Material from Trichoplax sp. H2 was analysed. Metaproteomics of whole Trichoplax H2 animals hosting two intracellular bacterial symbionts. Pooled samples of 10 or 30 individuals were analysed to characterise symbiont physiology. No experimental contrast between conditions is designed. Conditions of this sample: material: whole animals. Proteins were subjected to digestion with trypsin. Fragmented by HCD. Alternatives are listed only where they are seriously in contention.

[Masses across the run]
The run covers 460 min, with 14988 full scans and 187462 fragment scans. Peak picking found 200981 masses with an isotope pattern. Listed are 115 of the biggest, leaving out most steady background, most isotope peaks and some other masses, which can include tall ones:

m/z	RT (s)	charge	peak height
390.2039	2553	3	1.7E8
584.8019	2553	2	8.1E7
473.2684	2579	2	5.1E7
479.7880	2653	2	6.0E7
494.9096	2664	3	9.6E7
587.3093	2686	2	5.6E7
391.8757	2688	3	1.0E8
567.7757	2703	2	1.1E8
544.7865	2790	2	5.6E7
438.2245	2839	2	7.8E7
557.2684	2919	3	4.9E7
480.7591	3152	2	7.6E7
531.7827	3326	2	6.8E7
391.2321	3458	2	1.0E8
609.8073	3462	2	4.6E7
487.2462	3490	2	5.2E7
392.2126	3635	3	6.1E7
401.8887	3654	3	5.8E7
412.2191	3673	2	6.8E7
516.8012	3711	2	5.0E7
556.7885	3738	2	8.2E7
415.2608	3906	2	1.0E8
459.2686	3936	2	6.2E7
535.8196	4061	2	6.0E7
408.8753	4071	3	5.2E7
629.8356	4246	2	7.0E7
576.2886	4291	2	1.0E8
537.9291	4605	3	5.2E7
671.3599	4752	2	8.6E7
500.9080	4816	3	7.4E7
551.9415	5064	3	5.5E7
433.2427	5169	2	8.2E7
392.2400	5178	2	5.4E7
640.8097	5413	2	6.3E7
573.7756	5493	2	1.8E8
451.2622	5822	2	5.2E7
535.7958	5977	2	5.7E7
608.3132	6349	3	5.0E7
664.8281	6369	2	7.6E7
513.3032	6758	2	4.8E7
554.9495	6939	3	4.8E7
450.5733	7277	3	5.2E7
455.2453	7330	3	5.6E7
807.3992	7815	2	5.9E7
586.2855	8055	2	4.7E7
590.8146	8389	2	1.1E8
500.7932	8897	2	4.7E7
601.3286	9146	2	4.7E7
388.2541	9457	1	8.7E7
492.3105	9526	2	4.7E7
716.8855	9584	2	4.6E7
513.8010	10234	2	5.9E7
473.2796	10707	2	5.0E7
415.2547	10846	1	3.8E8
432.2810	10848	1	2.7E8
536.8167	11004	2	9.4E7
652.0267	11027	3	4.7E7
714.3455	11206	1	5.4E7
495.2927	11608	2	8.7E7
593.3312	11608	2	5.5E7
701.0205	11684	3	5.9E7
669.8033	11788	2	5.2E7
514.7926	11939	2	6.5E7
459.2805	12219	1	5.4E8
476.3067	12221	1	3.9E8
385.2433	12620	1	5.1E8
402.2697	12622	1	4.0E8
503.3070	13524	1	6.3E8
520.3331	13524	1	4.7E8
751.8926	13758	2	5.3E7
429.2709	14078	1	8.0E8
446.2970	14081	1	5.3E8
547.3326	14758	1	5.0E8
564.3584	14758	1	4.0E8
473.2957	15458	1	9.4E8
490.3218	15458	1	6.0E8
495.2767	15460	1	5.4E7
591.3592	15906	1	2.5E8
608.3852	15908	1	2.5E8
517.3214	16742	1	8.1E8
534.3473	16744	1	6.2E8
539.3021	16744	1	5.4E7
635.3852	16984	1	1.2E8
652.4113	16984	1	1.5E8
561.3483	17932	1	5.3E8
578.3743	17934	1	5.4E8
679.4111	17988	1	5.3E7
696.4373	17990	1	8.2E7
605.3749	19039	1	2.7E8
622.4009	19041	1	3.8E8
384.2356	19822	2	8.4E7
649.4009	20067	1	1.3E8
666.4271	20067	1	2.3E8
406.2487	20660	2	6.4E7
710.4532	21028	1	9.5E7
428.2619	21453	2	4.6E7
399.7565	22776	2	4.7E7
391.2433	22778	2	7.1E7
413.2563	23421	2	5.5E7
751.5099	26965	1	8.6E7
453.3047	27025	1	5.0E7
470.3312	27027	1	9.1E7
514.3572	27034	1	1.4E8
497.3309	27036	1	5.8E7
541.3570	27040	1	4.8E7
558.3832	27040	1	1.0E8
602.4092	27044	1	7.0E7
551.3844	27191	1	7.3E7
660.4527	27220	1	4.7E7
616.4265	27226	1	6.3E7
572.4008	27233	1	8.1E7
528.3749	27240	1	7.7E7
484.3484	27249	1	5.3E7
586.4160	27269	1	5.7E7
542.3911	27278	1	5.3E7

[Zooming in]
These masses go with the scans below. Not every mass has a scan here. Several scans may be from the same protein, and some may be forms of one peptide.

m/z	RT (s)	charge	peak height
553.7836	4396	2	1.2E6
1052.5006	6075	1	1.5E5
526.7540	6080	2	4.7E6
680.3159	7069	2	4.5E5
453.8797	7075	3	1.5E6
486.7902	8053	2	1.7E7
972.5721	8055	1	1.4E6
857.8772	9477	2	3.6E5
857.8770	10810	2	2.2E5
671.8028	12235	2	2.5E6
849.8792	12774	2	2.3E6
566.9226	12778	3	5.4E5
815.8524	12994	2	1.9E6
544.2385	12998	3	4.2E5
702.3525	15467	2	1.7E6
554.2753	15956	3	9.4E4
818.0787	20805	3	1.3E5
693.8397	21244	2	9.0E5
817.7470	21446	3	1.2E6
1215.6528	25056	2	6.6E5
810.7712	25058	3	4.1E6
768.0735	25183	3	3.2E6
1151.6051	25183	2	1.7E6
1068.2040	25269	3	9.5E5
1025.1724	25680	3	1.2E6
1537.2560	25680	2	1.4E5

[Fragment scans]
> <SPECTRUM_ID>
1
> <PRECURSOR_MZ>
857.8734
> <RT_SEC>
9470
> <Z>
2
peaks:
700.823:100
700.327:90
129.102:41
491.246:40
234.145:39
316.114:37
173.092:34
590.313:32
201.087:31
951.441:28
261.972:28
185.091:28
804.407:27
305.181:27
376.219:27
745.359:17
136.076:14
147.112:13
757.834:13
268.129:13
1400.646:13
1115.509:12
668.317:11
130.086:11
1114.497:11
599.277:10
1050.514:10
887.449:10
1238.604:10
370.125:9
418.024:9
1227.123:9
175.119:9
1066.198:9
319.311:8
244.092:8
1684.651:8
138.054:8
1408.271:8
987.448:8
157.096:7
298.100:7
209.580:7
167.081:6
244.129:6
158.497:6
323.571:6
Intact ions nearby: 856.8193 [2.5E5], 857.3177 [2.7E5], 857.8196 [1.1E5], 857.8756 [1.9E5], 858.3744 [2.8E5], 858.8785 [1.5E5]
Fragment ions:
| m/z | ion |
|---|---|
| 129.102 | y1-H2O |
| 130.086 | y1-NH3 |
| 136.076 | immonium Y |
| 147.112 | y1 |
| 157.096 | internal PS-CO |
| 167.081 | internal PS-H2O |
| 173.092 | a2 |
| 185.091 | internal PS |
| 201.087 | b2 |
| 234.145 | y2 |
| 298.100 | b3-H2O |
| 305.181 | y3 |
| 316.114 | b3 |
| 376.219 | y4 |
| 491.246 | y5 |
| 590.313 | y6 |
| 599.277 | y11-H2O²⁺ |
| 700.327 | y13²⁺ |
| 700.823 | y13²⁺ iso1 |
| 757.834 | y14²⁺ |
| 804.407 | y8 |
| 887.449 | y9-CH4SO |
| 951.441 | y9 |
| 1050.514 | y10-CH4SO |
| 1114.497 | y10 |
| 1115.509 | y10 iso1 |
Leading candidate: AEDPSTYM(ox)DVVDAASK, probability 99%

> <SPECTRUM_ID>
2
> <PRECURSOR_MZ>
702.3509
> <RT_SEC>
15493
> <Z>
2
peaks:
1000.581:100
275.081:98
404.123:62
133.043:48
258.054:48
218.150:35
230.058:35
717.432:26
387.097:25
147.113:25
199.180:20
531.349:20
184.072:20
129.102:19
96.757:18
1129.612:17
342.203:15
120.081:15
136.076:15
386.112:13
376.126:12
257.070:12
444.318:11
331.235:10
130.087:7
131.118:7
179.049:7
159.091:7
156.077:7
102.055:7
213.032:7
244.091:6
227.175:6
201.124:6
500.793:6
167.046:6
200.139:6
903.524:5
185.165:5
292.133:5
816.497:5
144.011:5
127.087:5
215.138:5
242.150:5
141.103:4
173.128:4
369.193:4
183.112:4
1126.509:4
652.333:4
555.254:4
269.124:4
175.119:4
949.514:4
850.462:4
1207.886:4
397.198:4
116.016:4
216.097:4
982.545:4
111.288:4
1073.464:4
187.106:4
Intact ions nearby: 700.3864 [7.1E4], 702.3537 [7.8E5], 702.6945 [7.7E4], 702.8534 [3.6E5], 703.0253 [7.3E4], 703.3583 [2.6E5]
Fragment ions:
| m/z | ion |
|---|---|
| 102.055 | immonium E |
| 129.102 | y1-H2O |
| 130.087 | y1-NH3 |
| 133.043 | a1 |
| 147.113 | y1 |
| 159.091 | immonium W |
| 187.106 | internal SV |
| 199.180 | internal LL-CO |
| 200.139 | y2-H2O |
| 201.124 | y2-NH3 |
| 216.097 | internal NE-CO |
| 218.150 | y2 |
| 227.175 | internal LL |
| 244.091 | internal NE |
| 257.070 | b2-H2O |
| 258.054 | b2-NH3 |
| 275.081 | b2 |
| 331.235 | y3 |
| 376.126 | a3 |
| 386.112 | b3-H2O |
| 387.097 | b3-NH3 |
| 404.123 | b3 |
| 444.318 | y4 |
| 500.793 | y9²⁺ |
| 531.349 | y5 |
| 717.432 | y6 |
| 816.497 | y7 |
| 903.524 | y8 |
| 1000.581 | y9 |
| 1073.464 | b9 |
Leading candidate: C(cam)NEPSVWSLLAK, probability 99%

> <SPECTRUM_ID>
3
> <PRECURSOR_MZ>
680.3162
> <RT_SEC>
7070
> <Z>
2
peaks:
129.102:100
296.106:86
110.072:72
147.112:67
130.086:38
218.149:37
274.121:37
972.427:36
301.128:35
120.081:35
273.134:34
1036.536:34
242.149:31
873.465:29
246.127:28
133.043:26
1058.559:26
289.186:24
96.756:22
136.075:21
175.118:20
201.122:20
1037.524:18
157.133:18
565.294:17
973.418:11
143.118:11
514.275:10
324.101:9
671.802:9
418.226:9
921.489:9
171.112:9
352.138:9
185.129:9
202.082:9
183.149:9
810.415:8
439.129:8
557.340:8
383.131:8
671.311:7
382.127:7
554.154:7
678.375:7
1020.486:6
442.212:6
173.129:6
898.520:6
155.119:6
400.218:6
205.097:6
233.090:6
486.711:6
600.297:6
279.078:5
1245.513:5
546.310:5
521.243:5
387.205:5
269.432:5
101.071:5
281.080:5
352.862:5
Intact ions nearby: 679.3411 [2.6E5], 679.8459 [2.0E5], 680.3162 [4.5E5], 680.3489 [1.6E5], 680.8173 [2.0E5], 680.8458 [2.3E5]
Fragment ions:
| m/z | ion |
|---|---|
| 120.081 | immonium F |
| 129.102 | y1-H2O |
| 130.086 | y1-NH3 |
| 133.043 | a1 |
| 136.075 | immonium Y |
| 147.112 | y1 |
| 201.122 | y2-NH3 |
| 218.149 | y2 |
| 289.186 | y3 |
| 296.106 | a2 |
| 324.101 | b2 |
| 400.218 | y4-H2O |
| 418.226 | y4 |
| 439.129 | b3 |
| 554.154 | b4 |
| 565.294 | y5 |
| 600.297 | y10²⁺ |
| 671.311 | parent-H2O²⁺ |
| 671.802 | parent-NH3²⁺ |
| 678.375 | y6 |
| 921.489 | y8 |
| 1036.536 | y9 |
Leading candidate: C(cam)YDDKLFEAAK, probability 99%

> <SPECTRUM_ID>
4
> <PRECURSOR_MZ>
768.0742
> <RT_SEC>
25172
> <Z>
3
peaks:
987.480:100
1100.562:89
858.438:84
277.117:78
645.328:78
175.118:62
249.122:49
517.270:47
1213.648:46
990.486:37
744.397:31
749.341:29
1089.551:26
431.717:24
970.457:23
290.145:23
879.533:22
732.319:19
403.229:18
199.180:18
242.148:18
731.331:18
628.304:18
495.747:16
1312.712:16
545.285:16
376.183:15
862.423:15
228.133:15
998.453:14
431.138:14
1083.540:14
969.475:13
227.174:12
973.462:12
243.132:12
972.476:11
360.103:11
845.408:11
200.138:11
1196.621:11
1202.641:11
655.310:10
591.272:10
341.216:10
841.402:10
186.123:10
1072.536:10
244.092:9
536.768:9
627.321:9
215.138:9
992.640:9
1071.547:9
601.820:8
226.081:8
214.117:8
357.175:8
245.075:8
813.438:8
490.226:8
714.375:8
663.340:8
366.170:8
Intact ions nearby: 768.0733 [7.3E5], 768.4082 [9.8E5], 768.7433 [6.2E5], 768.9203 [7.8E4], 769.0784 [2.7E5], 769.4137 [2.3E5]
Fragment ions:
| m/z | ion |
|---|---|
| 175.118 | y1 |
| 186.123 | internal VN-CO |
| 199.180 | internal LI-CO |
| 200.138 | internal QV-CO |
| 214.117 | internal VN |
| 215.138 | internal IE-CO |
| 226.081 | internal EN-H2O |
| 227.174 | internal LI |
| 228.133 | internal QV |
| 242.148 | internal IQ |
| 243.132 | internal IE |
| 244.092 | internal EN |
| 249.122 | a2 |
| 277.117 | b2 |
| 290.145 | y2 |
| 341.216 | internal IQV |
| 357.175 | internal IEN |
| 376.183 | b3 |
| 403.229 | y3 |
| 490.226 | b4 |
| 517.270 | y4 |
| 591.272 | b5 |
| 627.321 | y5-H2O |
| 628.304 | y5-NH3 |
| 645.328 | y5 |
| 731.331 | b7-H2O |
| 732.319 | b7-NH3 |
| 744.397 | y6 |
| 749.341 | b7 |
| 841.402 | y7-NH3 |
| 845.408 | b8-NH3 |
| 858.438 | y7 |
| 862.423 | b8 |
| 969.475 | y8-H2O |
| 970.457 | y8-NH3 |
| 972.476 | b9-H2O |
| 973.462 | b9-NH3 |
| 987.480 | y8 |
| 990.486 | b9 |
| 1071.547 | b10-H2O |
| 1072.536 | b10-NH3 |
| 1083.540 | y9-NH3 |
| 1089.551 | b10 |
| 1100.562 | y9 |
| 1196.621 | y10-NH3 |
| 1202.641 | b11 |
| 1213.648 | y10 |
| 1312.712 | y11 |
Leading candidate: FEVNTSAIQVLIENVQNLDR, probability 99%

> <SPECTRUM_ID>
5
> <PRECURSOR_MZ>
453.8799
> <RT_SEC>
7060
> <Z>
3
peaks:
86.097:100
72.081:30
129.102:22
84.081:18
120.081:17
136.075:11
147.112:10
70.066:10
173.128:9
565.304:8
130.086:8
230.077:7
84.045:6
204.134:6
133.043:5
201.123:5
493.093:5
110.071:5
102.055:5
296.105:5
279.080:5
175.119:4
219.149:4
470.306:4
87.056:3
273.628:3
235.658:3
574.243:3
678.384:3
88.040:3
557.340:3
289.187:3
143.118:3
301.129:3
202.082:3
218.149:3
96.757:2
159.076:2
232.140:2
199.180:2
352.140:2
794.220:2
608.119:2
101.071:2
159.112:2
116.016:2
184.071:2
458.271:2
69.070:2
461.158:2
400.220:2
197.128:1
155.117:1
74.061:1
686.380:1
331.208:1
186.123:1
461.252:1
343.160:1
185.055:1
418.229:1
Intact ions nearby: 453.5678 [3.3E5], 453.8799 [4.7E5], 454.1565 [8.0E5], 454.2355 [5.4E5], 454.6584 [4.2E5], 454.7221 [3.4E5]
The same neutral mass as scan 3, in a different charge state and at about the same time. Shared peaks include that scan's y1, y2, y3, y4, y5 and y6.
Fragment ions:
| m/z | ion |
|---|---|
| 74.061 | y1²⁺ |
| 84.045 | immonium E-H2O |
| 84.081 | immonium K-NH3 |
| 86.097 | immonium L/I |
| 88.040 | immonium D |
| 102.055 | immonium E |
| 120.081 | immonium F |
| 129.102 | y1-H2O |
| 130.086 | y1-NH3 |
| 133.043 | a1 |
| 136.075 | immonium Y |
| 147.112 | y1 |
| 201.123 | y2-NH3 |
| 218.149 | y2 |
| 289.187 | y3 |
| 296.105 | a2 |
| 400.220 | y4-H2O |
| 418.229 | y4 |
| 461.252 | y8²⁺ |
| 565.304 | y5 |
| 678.384 | y6 |
Leading candidate: C(cam)YDDKLFEAAK, probability 99%
Probably mixed in: HYC(cam)IVESPVVR (3+, m/z 453.57): y1 175.119, b2 301.129, b3 461.158, y4 470.306, y5 557.340, b4 574.243, y6 686.380

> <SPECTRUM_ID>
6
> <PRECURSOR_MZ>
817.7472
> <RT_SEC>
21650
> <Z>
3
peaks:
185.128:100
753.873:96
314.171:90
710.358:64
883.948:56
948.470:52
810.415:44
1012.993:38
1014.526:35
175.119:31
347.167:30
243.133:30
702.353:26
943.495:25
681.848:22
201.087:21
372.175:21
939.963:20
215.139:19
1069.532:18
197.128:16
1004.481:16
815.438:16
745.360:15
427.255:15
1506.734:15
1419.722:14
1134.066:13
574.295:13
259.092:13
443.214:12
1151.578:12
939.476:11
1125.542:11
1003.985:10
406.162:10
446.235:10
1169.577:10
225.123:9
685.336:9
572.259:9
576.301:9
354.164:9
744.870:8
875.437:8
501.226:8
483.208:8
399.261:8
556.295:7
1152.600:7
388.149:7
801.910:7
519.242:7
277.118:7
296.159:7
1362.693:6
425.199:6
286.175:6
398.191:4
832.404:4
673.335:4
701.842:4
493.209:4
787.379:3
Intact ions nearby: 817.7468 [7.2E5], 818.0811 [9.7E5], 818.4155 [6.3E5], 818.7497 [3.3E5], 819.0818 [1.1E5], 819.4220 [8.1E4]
Fragment ions:
| m/z | ion |
|---|---|
| 175.119 | y1 |
| 185.128 | b2 |
| 201.087 | internal AE |
| 215.139 | internal EL-CO |
| 225.123 | internal EL-H2O |
| 243.133 | internal EL |
| 259.092 | internal EE |
| 277.118 | internal EF |
| 286.175 | a3 |
| 296.159 | b3-H2O |
| 314.171 | b3 |
| 347.167 | y3 |
| 354.164 | internal ELE-H2O |
| 372.175 | internal ELE |
| 388.149 | internal EEF-H2O |
| 399.261 | a4 |
| 406.162 | internal EEF |
| 427.255 | b4 |
| 443.214 | internal AELE |
| 446.235 | y4 |
| 519.242 | internal LEEF |
| 556.295 | b5 |
| 574.295 | y5 |
| 576.301 | y10²⁺ |
| 673.335 | y12-NH3²⁺ |
| 681.848 | y12²⁺ |
| 685.336 | b6 |
| 701.842 | y13-NH3²⁺ |
| 702.353 | y6 |
| 710.358 | y13²⁺ |
| 744.870 | y14-H2O²⁺ |
| 745.360 | y14-NH3²⁺ |
| 753.873 | y14²⁺ |
| 801.910 | y15-NH3²⁺ |
| 810.415 | y15²⁺ |
| 815.438 | y7 |
| 832.404 | b7 |
| 875.437 | b16²⁺ |
| 883.948 | y16²⁺ |
| 939.476 | b17²⁺ |
| 939.963 | y17-NH3²⁺ |
| 943.495 | y8 |
| 948.470 | y17²⁺ |
| 1003.985 | y18-H2O²⁺ |
| 1004.481 | y18-NH3²⁺ |
| 1012.993 | y18²⁺ |
| 1014.526 | y9 |
| 1069.532 | y19²⁺ |
| 1125.542 | y20-NH3²⁺ |
| 1134.066 | y20²⁺ |
| 1151.578 | y10 |
| 1169.577 | y21²⁺ |
| 1362.693 | y12 |
| 1419.722 | y13 |
| 1506.734 | y14 |
Leading candidate: LAELEEFISGPNHAQIQQVGDR, probability 99%

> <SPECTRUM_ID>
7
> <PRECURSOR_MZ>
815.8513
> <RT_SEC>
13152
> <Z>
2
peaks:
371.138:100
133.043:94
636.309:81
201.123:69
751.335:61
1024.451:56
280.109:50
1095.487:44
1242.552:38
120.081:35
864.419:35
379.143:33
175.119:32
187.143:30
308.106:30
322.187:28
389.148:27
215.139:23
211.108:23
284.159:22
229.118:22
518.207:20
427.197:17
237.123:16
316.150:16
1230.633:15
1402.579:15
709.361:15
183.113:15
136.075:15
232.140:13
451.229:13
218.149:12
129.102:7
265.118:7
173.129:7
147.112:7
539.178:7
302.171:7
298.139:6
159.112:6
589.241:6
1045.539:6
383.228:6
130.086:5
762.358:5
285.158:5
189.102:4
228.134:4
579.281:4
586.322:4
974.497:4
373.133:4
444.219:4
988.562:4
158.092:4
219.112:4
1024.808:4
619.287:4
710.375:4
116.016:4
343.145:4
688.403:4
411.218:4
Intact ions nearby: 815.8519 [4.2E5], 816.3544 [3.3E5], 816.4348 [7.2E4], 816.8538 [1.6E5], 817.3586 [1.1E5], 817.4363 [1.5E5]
Fragment ions:
| m/z | ion |
|---|---|
| 120.081 | immonium F |
| 133.043 | immonium C(cam) |
| 158.092 | y1-NH3 |
| 175.119 | y1 |
| 201.123 | a2 |
| 211.108 | b2-H2O |
| 219.112 | internal FA |
| 229.118 | b2 |
| 280.109 | internal C(cam)F-CO |
| 308.106 | internal C(cam)F |
| 322.187 | y2 |
| 371.138 | b3-H2O |
| 379.143 | internal C(cam)FA |
| 389.148 | b3 |
| 451.229 | y3 |
| 518.207 | b4-H2O |
| 589.241 | b5-H2O |
| 619.287 | y5-NH3 |
| 636.309 | y5 |
| 751.335 | y6 |
| 864.419 | y7 |
| 1024.451 | y8 |
| 1095.487 | y9 |
| 1242.552 | y10 |
| 1402.579 | y11 |
Leading candidate: EVC(cam)FAC(cam)IDGQEFR, probability 99%

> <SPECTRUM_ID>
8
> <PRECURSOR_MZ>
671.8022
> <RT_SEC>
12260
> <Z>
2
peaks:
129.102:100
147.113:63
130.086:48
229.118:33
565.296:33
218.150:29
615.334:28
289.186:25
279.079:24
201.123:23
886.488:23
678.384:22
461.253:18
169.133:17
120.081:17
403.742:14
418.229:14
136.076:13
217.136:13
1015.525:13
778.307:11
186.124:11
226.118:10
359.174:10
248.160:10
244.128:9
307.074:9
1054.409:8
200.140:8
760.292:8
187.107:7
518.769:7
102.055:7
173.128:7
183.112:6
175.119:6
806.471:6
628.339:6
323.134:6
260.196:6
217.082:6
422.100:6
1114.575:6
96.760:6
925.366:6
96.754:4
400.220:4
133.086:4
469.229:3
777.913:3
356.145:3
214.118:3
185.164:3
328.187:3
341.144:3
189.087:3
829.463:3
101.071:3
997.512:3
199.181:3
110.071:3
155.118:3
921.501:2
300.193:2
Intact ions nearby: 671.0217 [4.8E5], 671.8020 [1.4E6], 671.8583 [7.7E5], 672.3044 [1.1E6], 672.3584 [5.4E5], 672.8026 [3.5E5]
Compared with scan 3, the neutral mass is about 17.03 Da lighter. The peaks in common include scan 3's y1, y2, y3, y4, y5, y6 and y8. Moved by the same mass: that scan's b2 to 307.074, b3 to 422.100.
Fragment ions:
| m/z | ion |
|---|---|
| 102.055 | immonium E |
| 120.081 | immonium F |
| 129.102 | y1-H2O |
| 130.086 | y1-NH3 |
| 136.076 | immonium Y |
| 147.113 | y1 |
| 200.140 | y2-H2O |
| 201.123 | y2-NH3 |
| 218.150 | y2 |
| 244.128 | internal DK |
| 279.079 | a2 |
| 289.186 | y3 |
| 307.074 | b2 |
| 400.220 | y4-H2O |
| 403.742 | y7²⁺ |
| 418.229 | y4 |
| 422.100 | b3 |
| 461.253 | y8²⁺ |
| 518.769 | y9²⁺ |
| 565.296 | y5 |
| 678.384 | y6 |
| 760.292 | b6-H2O |
| 778.307 | b6 |
| 806.471 | y7 |
| 921.501 | y8 |
| 925.366 | b7 |
| 1054.409 | b8 |
Leading candidate: C(pyrocam)YDDKLFEAAK, probability 75%

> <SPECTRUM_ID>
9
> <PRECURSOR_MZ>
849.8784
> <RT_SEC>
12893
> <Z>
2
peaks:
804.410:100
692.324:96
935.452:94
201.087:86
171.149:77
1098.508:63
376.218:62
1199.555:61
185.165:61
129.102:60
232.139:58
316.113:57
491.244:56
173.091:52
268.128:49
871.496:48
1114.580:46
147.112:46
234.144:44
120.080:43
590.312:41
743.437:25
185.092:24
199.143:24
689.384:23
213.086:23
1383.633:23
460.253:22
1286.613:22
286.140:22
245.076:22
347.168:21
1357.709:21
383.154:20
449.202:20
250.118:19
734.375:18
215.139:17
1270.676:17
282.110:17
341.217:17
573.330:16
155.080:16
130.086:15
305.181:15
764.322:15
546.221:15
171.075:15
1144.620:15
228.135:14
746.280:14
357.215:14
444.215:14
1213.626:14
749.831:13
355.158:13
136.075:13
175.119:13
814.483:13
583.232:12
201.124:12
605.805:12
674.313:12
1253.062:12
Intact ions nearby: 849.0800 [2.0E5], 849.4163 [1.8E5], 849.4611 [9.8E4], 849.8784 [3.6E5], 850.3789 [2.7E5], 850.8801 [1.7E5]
Compared with scan 1, the neutral mass is about 15.99 Da lighter. Shared peaks include that scan's b3, y1, y2, y3, y4, y5, y6 and y8. Moved by the same mass, divided by the ion's charge: scan 1's y9 to 935.452, y10 to 1098.508, y13²⁺ to 692.324, y14²⁺ to 749.831.
Fragment ions:
| m/z | ion |
|---|---|
| 129.102 | y1-H2O |
| 130.086 | y1-NH3 |
| 136.075 | immonium Y |
| 147.112 | y1 |
| 171.149 | internal VV-CO |
| 173.091 | a2 |
| 185.092 | internal PS |
| 199.143 | internal VV |
| 201.087 | b2 |
| 213.086 | internal DP |
| 234.144 | y2 |
| 245.076 | internal ED |
| 268.128 | internal PST-H2O |
| 286.140 | internal PST |
| 305.181 | y3 |
| 316.113 | b3 |
| 376.218 | y4 |
| 449.202 | internal PSTY |
| 491.244 | y5 |
| 583.232 | b6-H2O |
| 590.312 | y6 |
| 689.384 | y7 |
| 692.324 | y13²⁺ |
| 749.831 | y14²⁺ |
| 804.410 | y8 |
| 935.452 | y9 |
| 1098.508 | y10 |
| 1199.555 | y11 |
| 1383.633 | y13 |
Leading candidate: AEDPSTYMDVVDAASK, probability 99%

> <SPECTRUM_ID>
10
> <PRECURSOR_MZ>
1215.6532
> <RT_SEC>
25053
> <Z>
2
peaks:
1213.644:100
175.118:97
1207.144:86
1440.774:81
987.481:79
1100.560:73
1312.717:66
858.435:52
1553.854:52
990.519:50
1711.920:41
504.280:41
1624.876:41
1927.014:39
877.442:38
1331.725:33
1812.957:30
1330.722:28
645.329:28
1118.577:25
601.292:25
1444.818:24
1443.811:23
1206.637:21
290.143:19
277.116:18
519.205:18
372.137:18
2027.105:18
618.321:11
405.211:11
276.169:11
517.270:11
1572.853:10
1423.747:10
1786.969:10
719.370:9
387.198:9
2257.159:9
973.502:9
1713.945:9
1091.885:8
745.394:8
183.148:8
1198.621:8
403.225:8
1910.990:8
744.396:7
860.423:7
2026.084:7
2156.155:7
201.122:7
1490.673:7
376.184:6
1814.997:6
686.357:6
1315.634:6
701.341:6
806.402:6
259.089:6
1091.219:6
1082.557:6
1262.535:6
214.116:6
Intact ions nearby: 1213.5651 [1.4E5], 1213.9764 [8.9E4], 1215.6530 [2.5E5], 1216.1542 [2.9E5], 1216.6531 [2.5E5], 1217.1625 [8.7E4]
Against scan 4, the neutral mass is about 128.09 Da heavier. Shared peaks include that scan's y4, y5, y6, y7, y8, y9, y10 and y11. Moved by the same mass: scan 4's b2 to 405.211 (b3 here), b3 to 504.280 (b4 here), b4 to 618.321 (b5 here), b5 to 719.370 (b6 here), b7 to 877.442 (b8 here).
Fragment ions:
| m/z | ion |
|---|---|
| 175.118 | y1 |
| 214.116 | internal VN |
| 276.169 | b2 |
| 277.116 | internal FE |
| 290.143 | y2 |
| 376.184 | internal FEV |
| 387.198 | b3-H2O |
| 403.225 | y3 |
| 405.211 | b3 |
| 504.280 | b4 |
| 517.270 | y4 |
| 601.292 | b5-NH3 |
| 618.321 | b5 |
| 645.329 | y5 |
| 719.370 | b6 |
| 744.396 | y6 |
| 806.402 | b7 |
| 858.435 | y7 |
| 877.442 | b8 |
| 973.502 | b9-NH3 |
| 987.481 | y8 |
| 990.519 | b9 |
| 1082.557 | y9-H2O |
| 1100.560 | y9 |
| 1118.577 | b10 |
| 1206.637 | parent-H2O²⁺ |
| 1207.144 | parent-NH3²⁺ |
| 1213.644 | y10 |
| 1312.717 | y11 |
| 1330.722 | b12 |
| 1331.725 | b12 iso1 |
| 1423.747 | y12-NH3 |
| 1440.774 | y12 |
| 1443.811 | b13 |
| 1444.818 | b13 iso1 |
| 1553.854 | y13 |
| 1572.853 | b14 |
| 1624.876 | y14 |
| 1711.920 | y15 |
| 1812.957 | y16 |
| 1927.014 | y17 |
| 2026.084 | y18 |
Leading candidate: KFEVNTSAIQVLIENVQNLDR, probability 99%

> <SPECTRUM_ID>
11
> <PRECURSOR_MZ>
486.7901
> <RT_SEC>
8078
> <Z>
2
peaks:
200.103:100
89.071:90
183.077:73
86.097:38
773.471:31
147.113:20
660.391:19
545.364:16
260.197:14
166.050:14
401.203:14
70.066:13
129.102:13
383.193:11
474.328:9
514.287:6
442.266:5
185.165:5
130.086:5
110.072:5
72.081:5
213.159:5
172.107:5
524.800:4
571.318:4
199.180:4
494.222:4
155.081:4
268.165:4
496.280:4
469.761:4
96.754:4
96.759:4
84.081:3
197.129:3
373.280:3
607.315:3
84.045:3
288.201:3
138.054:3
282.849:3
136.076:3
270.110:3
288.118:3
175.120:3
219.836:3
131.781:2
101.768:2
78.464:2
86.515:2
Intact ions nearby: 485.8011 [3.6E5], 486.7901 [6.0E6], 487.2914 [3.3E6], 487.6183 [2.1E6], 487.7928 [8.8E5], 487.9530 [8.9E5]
Fragment ions:
| m/z | ion |
|---|---|
| 84.045 | immonium Q-NH3 |
| 84.081 | immonium K-NH3 |
| 86.097 | immonium L/I |
| 129.102 | y1-H2O |
| 130.086 | y1-NH3 |
| 147.113 | y1 |
| 172.107 | a2 |
| 183.077 | b2-NH3 |
| 200.103 | b2 |
| 260.197 | y2 |
| 270.110 | internal DAT-H2O |
| 288.118 | internal DAT |
| 373.280 | y3 |
| 401.203 | internal LDAT |
| 442.266 | y8-H2O²⁺ |
| 474.328 | y4 |
| 545.364 | y5 |
| 660.391 | y6 |
| 773.471 | y7 |
Leading candidate: AQLDATLIK, probability 99%

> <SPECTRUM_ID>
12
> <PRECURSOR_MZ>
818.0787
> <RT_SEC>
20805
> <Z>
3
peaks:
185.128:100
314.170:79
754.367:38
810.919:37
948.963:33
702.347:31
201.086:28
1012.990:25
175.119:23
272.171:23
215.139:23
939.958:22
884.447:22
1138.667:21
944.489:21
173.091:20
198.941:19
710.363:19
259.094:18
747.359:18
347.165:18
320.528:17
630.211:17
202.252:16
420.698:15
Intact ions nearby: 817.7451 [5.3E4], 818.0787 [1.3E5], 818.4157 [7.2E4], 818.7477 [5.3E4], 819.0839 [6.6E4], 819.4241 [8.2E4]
Fragment ions:
| m/z | ion |
|---|---|
| 173.091 | internal AE-CO |
| 175.119 | y1 |
| 185.128 | b2 |
| 201.086 | internal AE |
| 259.094 | internal EE |
| 314.170 | b3 |
| 347.165 | y3 |
| 702.347 | y6 |
| 754.367 | y14²⁺ |
| 810.919 | y15²⁺ |
| 884.447 | y16²⁺ |
| 939.958 | b17²⁺ |
| 948.963 | y17²⁺ |
Leading candidate: LAELEEFISGPN(deam)HAQIQQVGDR, probability 45%; LAELEEFISGPNHAQ(deam)IQQVGDR, probability 35%
The doubt is over which residue is modified.

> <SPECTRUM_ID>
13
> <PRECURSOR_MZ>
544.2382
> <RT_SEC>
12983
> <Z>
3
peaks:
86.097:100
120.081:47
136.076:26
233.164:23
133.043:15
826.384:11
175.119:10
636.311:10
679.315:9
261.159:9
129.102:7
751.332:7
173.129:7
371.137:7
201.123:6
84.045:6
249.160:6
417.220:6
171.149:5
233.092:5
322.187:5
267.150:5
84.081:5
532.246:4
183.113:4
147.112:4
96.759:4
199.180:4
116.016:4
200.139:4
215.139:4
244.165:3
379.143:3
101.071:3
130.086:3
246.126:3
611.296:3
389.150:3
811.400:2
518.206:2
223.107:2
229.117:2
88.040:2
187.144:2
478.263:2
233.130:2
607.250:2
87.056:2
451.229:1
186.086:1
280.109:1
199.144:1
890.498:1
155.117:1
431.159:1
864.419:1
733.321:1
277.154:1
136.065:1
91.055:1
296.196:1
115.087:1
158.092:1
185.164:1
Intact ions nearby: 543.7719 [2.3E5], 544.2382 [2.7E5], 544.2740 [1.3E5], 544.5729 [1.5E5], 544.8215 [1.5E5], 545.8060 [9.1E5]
The same neutral mass as scan 7, at another charge, but 3 min earlier. The peaks in common include that scan's b2, b3, y1, y2, y3, y5, y6 and y7.
Fragment ions:
| m/z | ion |
|---|---|
| 84.045 | immonium E-H2O |
| 86.097 | immonium L/I |
| 88.040 | immonium D |
| 101.071 | immonium Q |
| 120.081 | immonium F |
| 133.043 | immonium C(cam) |
| 158.092 | y1-NH3 |
| 175.119 | y1 |
| 186.086 | internal GQ |
| 201.123 | a2 |
| 229.117 | b2 |
| 322.187 | y2 |
| 371.137 | b3-H2O |
| 379.143 | internal C(cam)FA |
| 389.150 | b3 |
| 451.229 | y3 |
| 518.206 | b4-H2O |
| 607.250 | b5 |
| 636.311 | y5 |
| 733.321 | y6-H2O |
| 751.332 | y6 |
| 864.419 | y7 |
Leading candidate: EVC(cam)FAC(cam)IDGQEFR, probability 99%
Probably mixed in: IFFFDNQR (2+, m/z 543.77): b2 261.159, y3 417.220, y4 532.246, y5 679.315, y6 826.384

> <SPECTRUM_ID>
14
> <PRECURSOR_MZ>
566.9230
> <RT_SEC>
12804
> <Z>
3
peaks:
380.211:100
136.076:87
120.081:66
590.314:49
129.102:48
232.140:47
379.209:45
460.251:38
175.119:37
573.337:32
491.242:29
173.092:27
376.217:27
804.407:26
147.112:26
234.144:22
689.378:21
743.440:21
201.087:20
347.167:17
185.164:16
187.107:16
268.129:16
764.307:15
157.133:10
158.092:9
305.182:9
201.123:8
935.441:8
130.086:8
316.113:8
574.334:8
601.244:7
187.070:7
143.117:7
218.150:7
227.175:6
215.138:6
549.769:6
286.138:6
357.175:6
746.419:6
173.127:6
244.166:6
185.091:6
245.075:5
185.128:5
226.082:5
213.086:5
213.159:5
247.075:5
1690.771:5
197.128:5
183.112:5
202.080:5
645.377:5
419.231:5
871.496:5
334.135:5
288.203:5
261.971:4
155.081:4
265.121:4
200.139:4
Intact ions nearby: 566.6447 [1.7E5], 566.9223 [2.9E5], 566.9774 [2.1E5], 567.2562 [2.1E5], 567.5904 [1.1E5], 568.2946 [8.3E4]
Same neutral mass as scan 9, in a different charge state. Recurring here: scan 9's y2, y3, y4, y5, y6, y7, y8 and y9.
Fragment ions:
| m/z | ion |
|---|---|
| 129.102 | y1-H2O |
| 130.086 | y1-NH3 |
| 136.076 | immonium Y |
| 147.112 | y1 |
| 173.092 | a2 |
| 201.087 | b2 |
| 234.144 | y2 |
| 268.129 | internal PST-H2O |
| 286.138 | internal PST |
| 305.182 | y3 |
| 316.113 | b3 |
| 357.175 | internal VDAA |
| 376.217 | y4 |
| 491.242 | y5 |
| 590.314 | y6 |
| 601.244 | b6 |
| 689.378 | y7 |
| 764.307 | b7 |
| 804.407 | y8 |
| 935.441 | y9 |
Leading candidate: AEDPSTYMDVVDAASK, probability 99%

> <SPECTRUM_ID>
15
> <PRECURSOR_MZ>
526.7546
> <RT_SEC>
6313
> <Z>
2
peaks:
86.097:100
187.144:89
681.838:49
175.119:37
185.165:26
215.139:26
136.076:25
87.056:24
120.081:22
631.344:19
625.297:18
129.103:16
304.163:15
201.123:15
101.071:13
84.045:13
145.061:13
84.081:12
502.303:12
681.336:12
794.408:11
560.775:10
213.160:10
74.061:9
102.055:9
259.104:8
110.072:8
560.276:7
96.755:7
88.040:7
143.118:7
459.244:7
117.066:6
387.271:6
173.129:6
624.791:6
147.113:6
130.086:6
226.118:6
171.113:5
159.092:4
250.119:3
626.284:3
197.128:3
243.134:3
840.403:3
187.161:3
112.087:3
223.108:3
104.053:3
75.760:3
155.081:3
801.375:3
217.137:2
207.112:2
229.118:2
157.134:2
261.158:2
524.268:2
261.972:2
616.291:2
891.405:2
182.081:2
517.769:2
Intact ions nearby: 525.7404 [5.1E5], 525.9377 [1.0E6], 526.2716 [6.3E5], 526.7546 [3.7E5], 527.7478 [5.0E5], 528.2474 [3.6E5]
Fragment ions:
| m/z | ion |
|---|---|
| 84.045 | immonium E-H2O |
| 86.097 | immonium L/I |
| 87.056 | immonium N |
| 88.040 | immonium D |
| 102.055 | immonium E |
| 112.087 | immonium R-NH3 |
| 117.066 | a2 |
| 136.076 | immonium Y |
| 145.061 | b2 |
| 175.119 | y1 |
| 259.104 | b3 |
| 387.271 | y3 |
| 502.303 | y4 |
| 631.344 | y5 |
| 794.408 | y6 |
Leading candidate: SGNYEDLVR, probability 99%

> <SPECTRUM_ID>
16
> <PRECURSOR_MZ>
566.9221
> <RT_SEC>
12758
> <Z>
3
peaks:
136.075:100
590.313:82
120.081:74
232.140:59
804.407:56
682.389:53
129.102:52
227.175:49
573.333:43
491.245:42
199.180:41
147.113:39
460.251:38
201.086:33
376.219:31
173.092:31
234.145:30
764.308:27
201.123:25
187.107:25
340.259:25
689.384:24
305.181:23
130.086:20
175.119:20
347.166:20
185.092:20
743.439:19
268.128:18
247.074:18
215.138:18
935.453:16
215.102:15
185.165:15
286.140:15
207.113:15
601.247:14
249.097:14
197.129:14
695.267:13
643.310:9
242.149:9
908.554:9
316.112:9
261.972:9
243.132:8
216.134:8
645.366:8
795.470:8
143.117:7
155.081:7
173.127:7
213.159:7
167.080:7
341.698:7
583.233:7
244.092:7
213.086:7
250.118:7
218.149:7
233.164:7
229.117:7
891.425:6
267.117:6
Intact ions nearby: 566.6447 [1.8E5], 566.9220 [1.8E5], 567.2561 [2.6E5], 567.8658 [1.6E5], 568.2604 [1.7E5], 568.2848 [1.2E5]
The same neutral mass as scan 9, at another charge, but 2 min earlier. The peaks in common include scan 9's y2, y3, y4, y5, y6, y7, y8 and y9.
Fragment ions:
| m/z | ion |
|---|---|
| 129.102 | y1-H2O |
| 130.086 | y1-NH3 |
| 136.075 | immonium Y |
| 147.113 | y1 |
| 167.080 | internal PS-H2O |
| 173.092 | a2 |
| 185.092 | internal PS |
| 187.107 | internal DV-CO |
| 201.086 | b2 |
| 213.086 | internal DP |
| 215.102 | internal DV |
| 216.134 | y2-H2O |
| 234.145 | y2 |
| 247.074 | internal MD |
| 268.128 | internal PST-H2O |
| 286.140 | internal PST |
| 305.181 | y3 |
| 316.112 | b3 |
| 376.219 | y4 |
| 491.245 | y5 |
| 583.233 | b6-H2O |
| 590.313 | y6 |
| 601.247 | b6 |
| 689.384 | y7 |
| 695.267 | internal PSTYMD |
| 764.308 | b7 |
| 804.407 | y8 |
| 935.453 | y9 |
Leading candidate: AEDPSTYMDVVDAASK, probability 99%
Probably mixed in: LLLLPVNQPK (2+, m/z 567.87): b2 227.175, b3 340.259, y6 682.389, y7 795.470, y8 908.554

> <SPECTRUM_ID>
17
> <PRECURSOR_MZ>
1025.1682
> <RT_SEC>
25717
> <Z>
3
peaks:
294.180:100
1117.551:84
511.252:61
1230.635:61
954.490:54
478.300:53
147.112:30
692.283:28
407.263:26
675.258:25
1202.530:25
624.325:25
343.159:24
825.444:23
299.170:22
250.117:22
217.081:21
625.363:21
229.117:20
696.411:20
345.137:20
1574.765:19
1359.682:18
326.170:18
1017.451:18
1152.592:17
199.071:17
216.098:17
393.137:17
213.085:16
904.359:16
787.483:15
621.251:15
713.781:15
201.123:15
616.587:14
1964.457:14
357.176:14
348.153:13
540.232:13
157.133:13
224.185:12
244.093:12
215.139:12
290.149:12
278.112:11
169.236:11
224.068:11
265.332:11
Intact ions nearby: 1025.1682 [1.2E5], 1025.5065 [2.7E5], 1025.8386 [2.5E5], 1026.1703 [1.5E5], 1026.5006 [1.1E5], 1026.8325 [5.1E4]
Fragment ions:
| m/z | ion |
|---|---|
| 147.112 | y1 |
| 201.123 | a2 |
| 213.085 | internal PD |
| 215.139 | internal IT |
| 216.098 | internal TN |
| 229.117 | b2 |
| 244.093 | internal NE |
| 250.117 | internal NY-CO |
| 278.112 | internal NY |
| 290.149 | internal AFA |
| 294.180 | y2 |
| 299.170 | internal IAN |
| 326.170 | internal PDI |
| 343.159 | b3 |
| 345.137 | internal TNE |
| 348.153 | internal EAF |
| 357.176 | internal NEL |
| 393.137 | internal DNY |
| 407.263 | y3 |
| 478.300 | y4 |
| 511.252 | internal PDIAN |
| 621.251 | b5 |
| 625.363 | y5 |
| 675.258 | b6-NH3 |
| 692.283 | b6 |
| 696.411 | y6 |
| 825.444 | y7 |
| 904.359 | b8 |
| 954.490 | y8 |
| 1017.451 | b9 |
| 1117.551 | y9 |
| 1202.530 | b11 |
| 1230.635 | y10 |
| 1359.682 | y11 |
| 1574.765 | y13 |
Leading candidate: LDNYDAPDIANIAITNELYEEAFAIFK, probability 99%

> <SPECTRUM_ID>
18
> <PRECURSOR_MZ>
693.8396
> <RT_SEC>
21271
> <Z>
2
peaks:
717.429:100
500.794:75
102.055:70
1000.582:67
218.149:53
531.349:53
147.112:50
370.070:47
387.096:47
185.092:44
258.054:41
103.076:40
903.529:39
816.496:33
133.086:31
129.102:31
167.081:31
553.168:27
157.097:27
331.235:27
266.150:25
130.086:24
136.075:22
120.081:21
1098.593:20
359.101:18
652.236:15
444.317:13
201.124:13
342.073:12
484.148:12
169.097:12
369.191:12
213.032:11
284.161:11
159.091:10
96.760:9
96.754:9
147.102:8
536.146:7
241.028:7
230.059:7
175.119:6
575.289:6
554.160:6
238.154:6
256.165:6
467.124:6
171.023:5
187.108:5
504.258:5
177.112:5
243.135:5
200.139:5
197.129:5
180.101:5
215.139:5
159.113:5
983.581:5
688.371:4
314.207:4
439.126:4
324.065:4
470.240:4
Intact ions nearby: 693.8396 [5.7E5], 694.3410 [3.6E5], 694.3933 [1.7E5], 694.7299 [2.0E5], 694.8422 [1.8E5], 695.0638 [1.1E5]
Relative to scan 2, this peptide measures about 17.02 Da lighter. Shared peaks include scan 2's y3, y4, y5, y6, y7, y8, y9 and y9²⁺. Moved by the same mass: scan 2's b2 to 258.054, b3 to 387.096.
Fragment ions:
| m/z | ion |
|---|---|
| 102.055 | immonium E |
| 129.102 | y1-H2O |
| 130.086 | y1-NH3 |
| 147.112 | y1 |
| 157.097 | internal PS-CO |
| 159.091 | immonium W |
| 159.113 | internal SV-CO |
| 167.081 | internal PS-H2O |
| 169.097 | internal SV-H2O |
| 185.092 | internal PS |
| 187.108 | internal SV |
| 200.139 | y2-H2O |
| 201.124 | y2-NH3 |
| 218.149 | y2 |
| 230.059 | a2 |
| 241.028 | b2-NH3 |
| 258.054 | b2 |
| 266.150 | internal PSV-H2O |
| 284.161 | internal PSV |
| 314.207 | y3-NH3 |
| 331.235 | y3 |
| 359.101 | a3 |
| 370.070 | b3-NH3 |
| 387.096 | b3 |
| 444.317 | y4 |
| 467.124 | b4-NH3 |
| 470.240 | internal PSVW |
| 484.148 | b4 |
| 500.794 | y9²⁺ |
| 531.349 | y5 |
| 553.168 | b5-H2O |
| 554.160 | b5-NH3 |
| 652.236 | b6-H2O |
| 717.429 | y6 |
| 816.496 | y7 |
| 903.529 | y8 |
| 1000.582 | y9 |
Leading candidate: C(cam)N(-nh3)EPSVWSLLAK, probability 75%

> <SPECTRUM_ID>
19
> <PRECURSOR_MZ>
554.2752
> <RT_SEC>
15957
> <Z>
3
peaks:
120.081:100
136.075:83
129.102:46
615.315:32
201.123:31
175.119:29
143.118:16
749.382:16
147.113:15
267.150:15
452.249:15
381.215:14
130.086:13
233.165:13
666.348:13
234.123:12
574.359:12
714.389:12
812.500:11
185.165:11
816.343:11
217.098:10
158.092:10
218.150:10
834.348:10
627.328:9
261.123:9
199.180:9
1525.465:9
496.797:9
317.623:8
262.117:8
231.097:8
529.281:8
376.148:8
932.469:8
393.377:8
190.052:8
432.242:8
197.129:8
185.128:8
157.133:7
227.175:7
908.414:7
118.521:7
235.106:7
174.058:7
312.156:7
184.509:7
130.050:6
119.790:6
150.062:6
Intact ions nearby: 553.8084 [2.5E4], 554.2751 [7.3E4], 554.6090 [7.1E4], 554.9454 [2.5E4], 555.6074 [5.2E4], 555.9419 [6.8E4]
Fragment ions:
| m/z | ion |
|---|---|
| 129.102 | y1-H2O |
| 130.086 | y1-NH3 |
| 136.075 | immonium Y |
| 147.113 | y1 |
| 201.123 | y2-NH3 |
| 218.150 | y2 |
| 376.148 | b3 |
| 381.215 | y3 |
| 452.249 | y4 |
| 529.281 | y9²⁺ |
| 615.315 | y5 |
| 714.389 | y6 |
| 816.343 | b7-H2O |
| 834.348 | b7 |
Leading candidate: DPYVETELVYAYAK, probability 99%

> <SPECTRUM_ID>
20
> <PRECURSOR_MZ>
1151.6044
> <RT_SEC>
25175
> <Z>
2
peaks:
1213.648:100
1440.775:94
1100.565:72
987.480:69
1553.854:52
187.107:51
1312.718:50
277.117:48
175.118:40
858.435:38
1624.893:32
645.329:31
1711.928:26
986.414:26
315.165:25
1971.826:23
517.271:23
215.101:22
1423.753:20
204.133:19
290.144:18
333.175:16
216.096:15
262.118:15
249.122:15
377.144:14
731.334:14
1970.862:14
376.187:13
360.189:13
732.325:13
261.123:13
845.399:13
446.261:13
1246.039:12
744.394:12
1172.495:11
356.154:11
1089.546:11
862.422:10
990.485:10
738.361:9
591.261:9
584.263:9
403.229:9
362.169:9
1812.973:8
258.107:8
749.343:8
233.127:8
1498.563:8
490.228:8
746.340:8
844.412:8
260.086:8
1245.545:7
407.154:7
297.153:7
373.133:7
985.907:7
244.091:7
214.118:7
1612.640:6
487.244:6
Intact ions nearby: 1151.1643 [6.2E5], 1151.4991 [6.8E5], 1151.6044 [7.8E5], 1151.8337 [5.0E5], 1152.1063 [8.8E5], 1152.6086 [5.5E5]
Same neutral mass as scan 4, in a different charge state and at about the same time. Recurring here: that scan's y4, y5, y6, y7, y8, y9, y10 and y11.
Fragment ions:
| m/z | ion |
|---|---|
| 175.118 | y1 |
| 214.118 | internal VN |
| 216.096 | internal NT |
| 244.091 | internal EN |
| 249.122 | a2 |
| 277.117 | b2 |
| 290.144 | y2 |
| 297.153 | internal VNT-H2O |
| 315.165 | internal VNT |
| 376.187 | b3 |
| 403.229 | y3 |
| 490.228 | b4 |
| 517.271 | y4 |
| 645.329 | y5 |
| 731.334 | b7-H2O |
| 744.394 | y6 |
| 749.343 | b7 |
| 844.412 | b8-H2O |
| 845.399 | b8-NH3 |
| 858.435 | y7 |
| 862.422 | b8 |
| 987.480 | y8 |
| 990.485 | b9 |
| 1089.546 | b10 |
| 1100.565 | y9 |
| 1213.648 | y10 |
| 1312.718 | y11 |
| 1423.753 | y12-NH3 |
| 1440.775 | y12 |
| 1553.854 | y13 |
| 1624.893 | y14 |
| 1711.928 | y15 |
| 1812.973 | y16 |
Leading candidate: FEVNTSAIQVLIENVQNLDR, probability 99%

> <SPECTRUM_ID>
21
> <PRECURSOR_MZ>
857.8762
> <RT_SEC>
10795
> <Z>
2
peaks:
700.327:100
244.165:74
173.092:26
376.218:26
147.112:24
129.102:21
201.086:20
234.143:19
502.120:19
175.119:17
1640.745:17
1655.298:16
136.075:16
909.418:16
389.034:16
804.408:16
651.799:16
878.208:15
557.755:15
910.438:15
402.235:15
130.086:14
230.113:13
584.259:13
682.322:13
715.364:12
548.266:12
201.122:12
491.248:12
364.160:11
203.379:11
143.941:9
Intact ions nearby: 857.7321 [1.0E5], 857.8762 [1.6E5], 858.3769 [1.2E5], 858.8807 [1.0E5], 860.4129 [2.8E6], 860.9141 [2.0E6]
Same precursor as scan 1, but 22 min later. Shared peaks include scan 1's b2, y1, y2, y4, y5, y8 and y13²⁺.
Fragment ions:
| m/z | ion |
|---|---|
| 129.102 | y1-H2O |
| 130.086 | y1-NH3 |
| 136.075 | immonium Y |
| 147.112 | y1 |
| 173.092 | a2 |
| 201.086 | b2 |
| 230.113 | internal AAS |
| 234.143 | y2 |
| 376.218 | y4 |
| 491.248 | y5 |
| 557.755 | y10²⁺ |
| 651.799 | y12²⁺ |
| 700.327 | y13²⁺ |
| 804.408 | y8 |
Leading candidate: AEDPSTYM(ox)DVVDAASK, probability 99%

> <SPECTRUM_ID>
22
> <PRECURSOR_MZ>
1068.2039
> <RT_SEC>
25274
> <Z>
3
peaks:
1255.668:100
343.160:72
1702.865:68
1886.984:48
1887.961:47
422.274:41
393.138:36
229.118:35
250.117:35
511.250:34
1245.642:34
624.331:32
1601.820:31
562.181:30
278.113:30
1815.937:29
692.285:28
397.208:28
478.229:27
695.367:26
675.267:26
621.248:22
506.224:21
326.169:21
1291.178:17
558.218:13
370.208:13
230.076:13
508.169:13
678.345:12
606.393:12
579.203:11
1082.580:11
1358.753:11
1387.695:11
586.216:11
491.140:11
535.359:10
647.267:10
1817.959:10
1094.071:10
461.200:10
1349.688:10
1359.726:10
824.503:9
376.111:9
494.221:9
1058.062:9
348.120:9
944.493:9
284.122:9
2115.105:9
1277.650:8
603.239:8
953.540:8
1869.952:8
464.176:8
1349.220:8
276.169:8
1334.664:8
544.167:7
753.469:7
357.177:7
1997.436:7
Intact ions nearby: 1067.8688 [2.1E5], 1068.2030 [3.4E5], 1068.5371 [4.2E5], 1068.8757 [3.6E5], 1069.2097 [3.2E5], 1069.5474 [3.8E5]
Fragment ions:
| m/z | ion |
|---|---|
| 229.118 | b2 |
| 230.076 | internal DN |
| 250.117 | internal NY-CO |
| 276.169 | internal FK |
| 278.113 | internal NY |
| 284.122 | internal DAP |
| 326.169 | internal PDI |
| 343.160 | b3 |
| 357.177 | internal NEL |
| 370.208 | internal ANIA |
| 393.138 | internal DNY |
| 397.208 | internal APDI |
| 422.274 | y3 |
| 464.176 | internal NYDA |
| 478.229 | a4 |
| 506.224 | b4 |
| 508.169 | internal DNYD |
| 511.250 | internal PDIAN |
| 535.359 | y4 |
| 603.239 | b5-H2O |
| 606.393 | y5 |
| 621.248 | b5 |
| 624.331 | internal PDIANI |
| 675.267 | b6-NH3 |
| 692.285 | b6 |
| 753.469 | y6 |
| 824.503 | y7 |
| 953.540 | y8 |
| 1082.580 | y9 |
| 1245.642 | y10 |
| 1255.668 | y22²⁺ |
| 1291.178 | y23²⁺ |
| 1601.820 | y13 |
| 1702.865 | y14 |
| 1815.937 | y15 |
| 1869.952 | y16-NH3 |
| 1886.984 | y16 |
Leading candidate: LDNYDAPDIANIAITNELYEEAFAIFKK selected as M+1, probability 99%

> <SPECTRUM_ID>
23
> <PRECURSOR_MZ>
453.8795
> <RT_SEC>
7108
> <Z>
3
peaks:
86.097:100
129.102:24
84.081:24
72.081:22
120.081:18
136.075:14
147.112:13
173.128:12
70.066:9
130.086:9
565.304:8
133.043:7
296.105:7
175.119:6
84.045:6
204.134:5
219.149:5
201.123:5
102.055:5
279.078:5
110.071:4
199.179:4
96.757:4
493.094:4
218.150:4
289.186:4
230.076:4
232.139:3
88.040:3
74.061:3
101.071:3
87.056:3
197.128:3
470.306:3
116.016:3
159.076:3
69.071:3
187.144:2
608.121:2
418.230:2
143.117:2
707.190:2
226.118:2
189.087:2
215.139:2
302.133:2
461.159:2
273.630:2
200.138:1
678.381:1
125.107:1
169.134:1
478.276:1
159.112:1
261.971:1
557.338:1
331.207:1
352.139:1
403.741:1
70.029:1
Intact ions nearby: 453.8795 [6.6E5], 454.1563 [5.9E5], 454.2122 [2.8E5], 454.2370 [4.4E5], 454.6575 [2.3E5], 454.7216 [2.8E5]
Same neutral mass as scan 3, at another charge. Recurring here: scan 3's y1, y2, y3, y4, y5 and y6.
Fragment ions:
| m/z | ion |
|---|---|
| 74.061 | y1²⁺ |
| 84.045 | immonium E-H2O |
| 84.081 | immonium K-NH3 |
| 86.097 | immonium L/I |
| 88.040 | immonium D |
| 102.055 | immonium E |
| 120.081 | immonium F |
| 129.102 | y1-H2O |
| 130.086 | y1-NH3 |
| 133.043 | a1 |
| 136.075 | immonium Y |
| 147.112 | y1 |
| 200.138 | y2-H2O |
| 201.123 | y2-NH3 |
| 218.150 | y2 |
| 289.186 | y3 |
| 296.105 | a2 |
| 403.741 | y7²⁺ |
| 418.230 | y4 |
| 565.304 | y5 |
| 678.381 | y6 |
Leading candidate: C(cam)YDDKLFEAAK, probability 99%

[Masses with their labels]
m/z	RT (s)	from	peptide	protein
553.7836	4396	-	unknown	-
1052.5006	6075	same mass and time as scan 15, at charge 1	SGNYEDLVR	Clathrin heavy chain (B3SAN9)
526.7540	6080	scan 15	SGNYEDLVR	Clathrin heavy chain (B3SAN9)
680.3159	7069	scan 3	C(cam)YDDKLFEAAK	Clathrin heavy chain (B3SAN9)
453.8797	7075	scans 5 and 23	C(cam)YDDKLFEAAK	Clathrin heavy chain (B3SAN9)
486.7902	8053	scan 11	AQLDATLIK	Clathrin heavy chain (B3SAN9)
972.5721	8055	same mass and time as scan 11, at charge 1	AQLDATLIK	Clathrin heavy chain (B3SAN9)
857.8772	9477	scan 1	AEDPSTYM(ox)DVVDAASK	Clathrin heavy chain (B3SAN9)
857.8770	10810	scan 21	AEDPSTYM(ox)DVVDAASK	Clathrin heavy chain (B3SAN9)
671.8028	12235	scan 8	C(pyrocam)YDDKLFEAAK (uncertain)	Clathrin heavy chain (B3SAN9), if the peptide is right
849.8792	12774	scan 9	AEDPSTYMDVVDAASK	Clathrin heavy chain (B3SAN9)
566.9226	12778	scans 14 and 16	AEDPSTYMDVVDAASK	Clathrin heavy chain (B3SAN9)
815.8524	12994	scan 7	EVC(cam)FAC(cam)IDGQEFR	Clathrin heavy chain (B3SAN9)
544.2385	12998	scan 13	EVC(cam)FAC(cam)IDGQEFR	Clathrin heavy chain (B3SAN9)
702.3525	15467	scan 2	C(cam)NEPSVWSLLAK	Clathrin heavy chain (B3SAN9)
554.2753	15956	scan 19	DPYVETELVYAYAK	Clathrin heavy chain (B3SAN9)
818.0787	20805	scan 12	LAELEEFISGPN(deam)HAQIQQVGDR (only a guess)	Clathrin heavy chain (B3SAN9), if the peptide is right
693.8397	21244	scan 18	C(cam)N(-nh3)EPSVWSLLAK (uncertain)	Clathrin heavy chain (B3SAN9), if the peptide is right
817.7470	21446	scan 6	LAELEEFISGPNHAQIQQVGDR	Clathrin heavy chain (B3SAN9)
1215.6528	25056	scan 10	KFEVNTSAIQVLIENVQNLDR	Clathrin heavy chain (B3SAN9)
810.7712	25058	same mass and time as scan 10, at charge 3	KFEVNTSAIQVLIENVQNLDR	Clathrin heavy chain (B3SAN9)
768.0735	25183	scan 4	FEVNTSAIQVLIENVQNLDR	Clathrin heavy chain (B3SAN9)
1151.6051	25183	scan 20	FEVNTSAIQVLIENVQNLDR	Clathrin heavy chain (B3SAN9)
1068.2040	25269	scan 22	LDNYDAPDIANIAITNELYEEAFAIFKK selected as M+1	Clathrin heavy chain (B3SAN9)
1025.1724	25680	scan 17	LDNYDAPDIANIAITNELYEEAFAIFK	Clathrin heavy chain (B3SAN9)
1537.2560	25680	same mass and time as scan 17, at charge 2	LDNYDAPDIANIAITNELYEEAFAIFK	Clathrin heavy chain (B3SAN9)

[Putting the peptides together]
- Scans 1, 2, 3, 4, 5, 6, 7, 9, 10, 11, 13, 14, 15, 16, 17, 19, 20, 21, 22 and 23: 12 peptides of Clathrin heavy chain (TRIADDRAFT_51044, B3SAN9, Trichoplax adhaerens). These scans cover residues 1049-1096, 1104-1124, 1133-1157, 1168-1181, 1185-1217 and 1257-1269 of its 1690 residues. Scans 8, 12 and 18 may belong here too.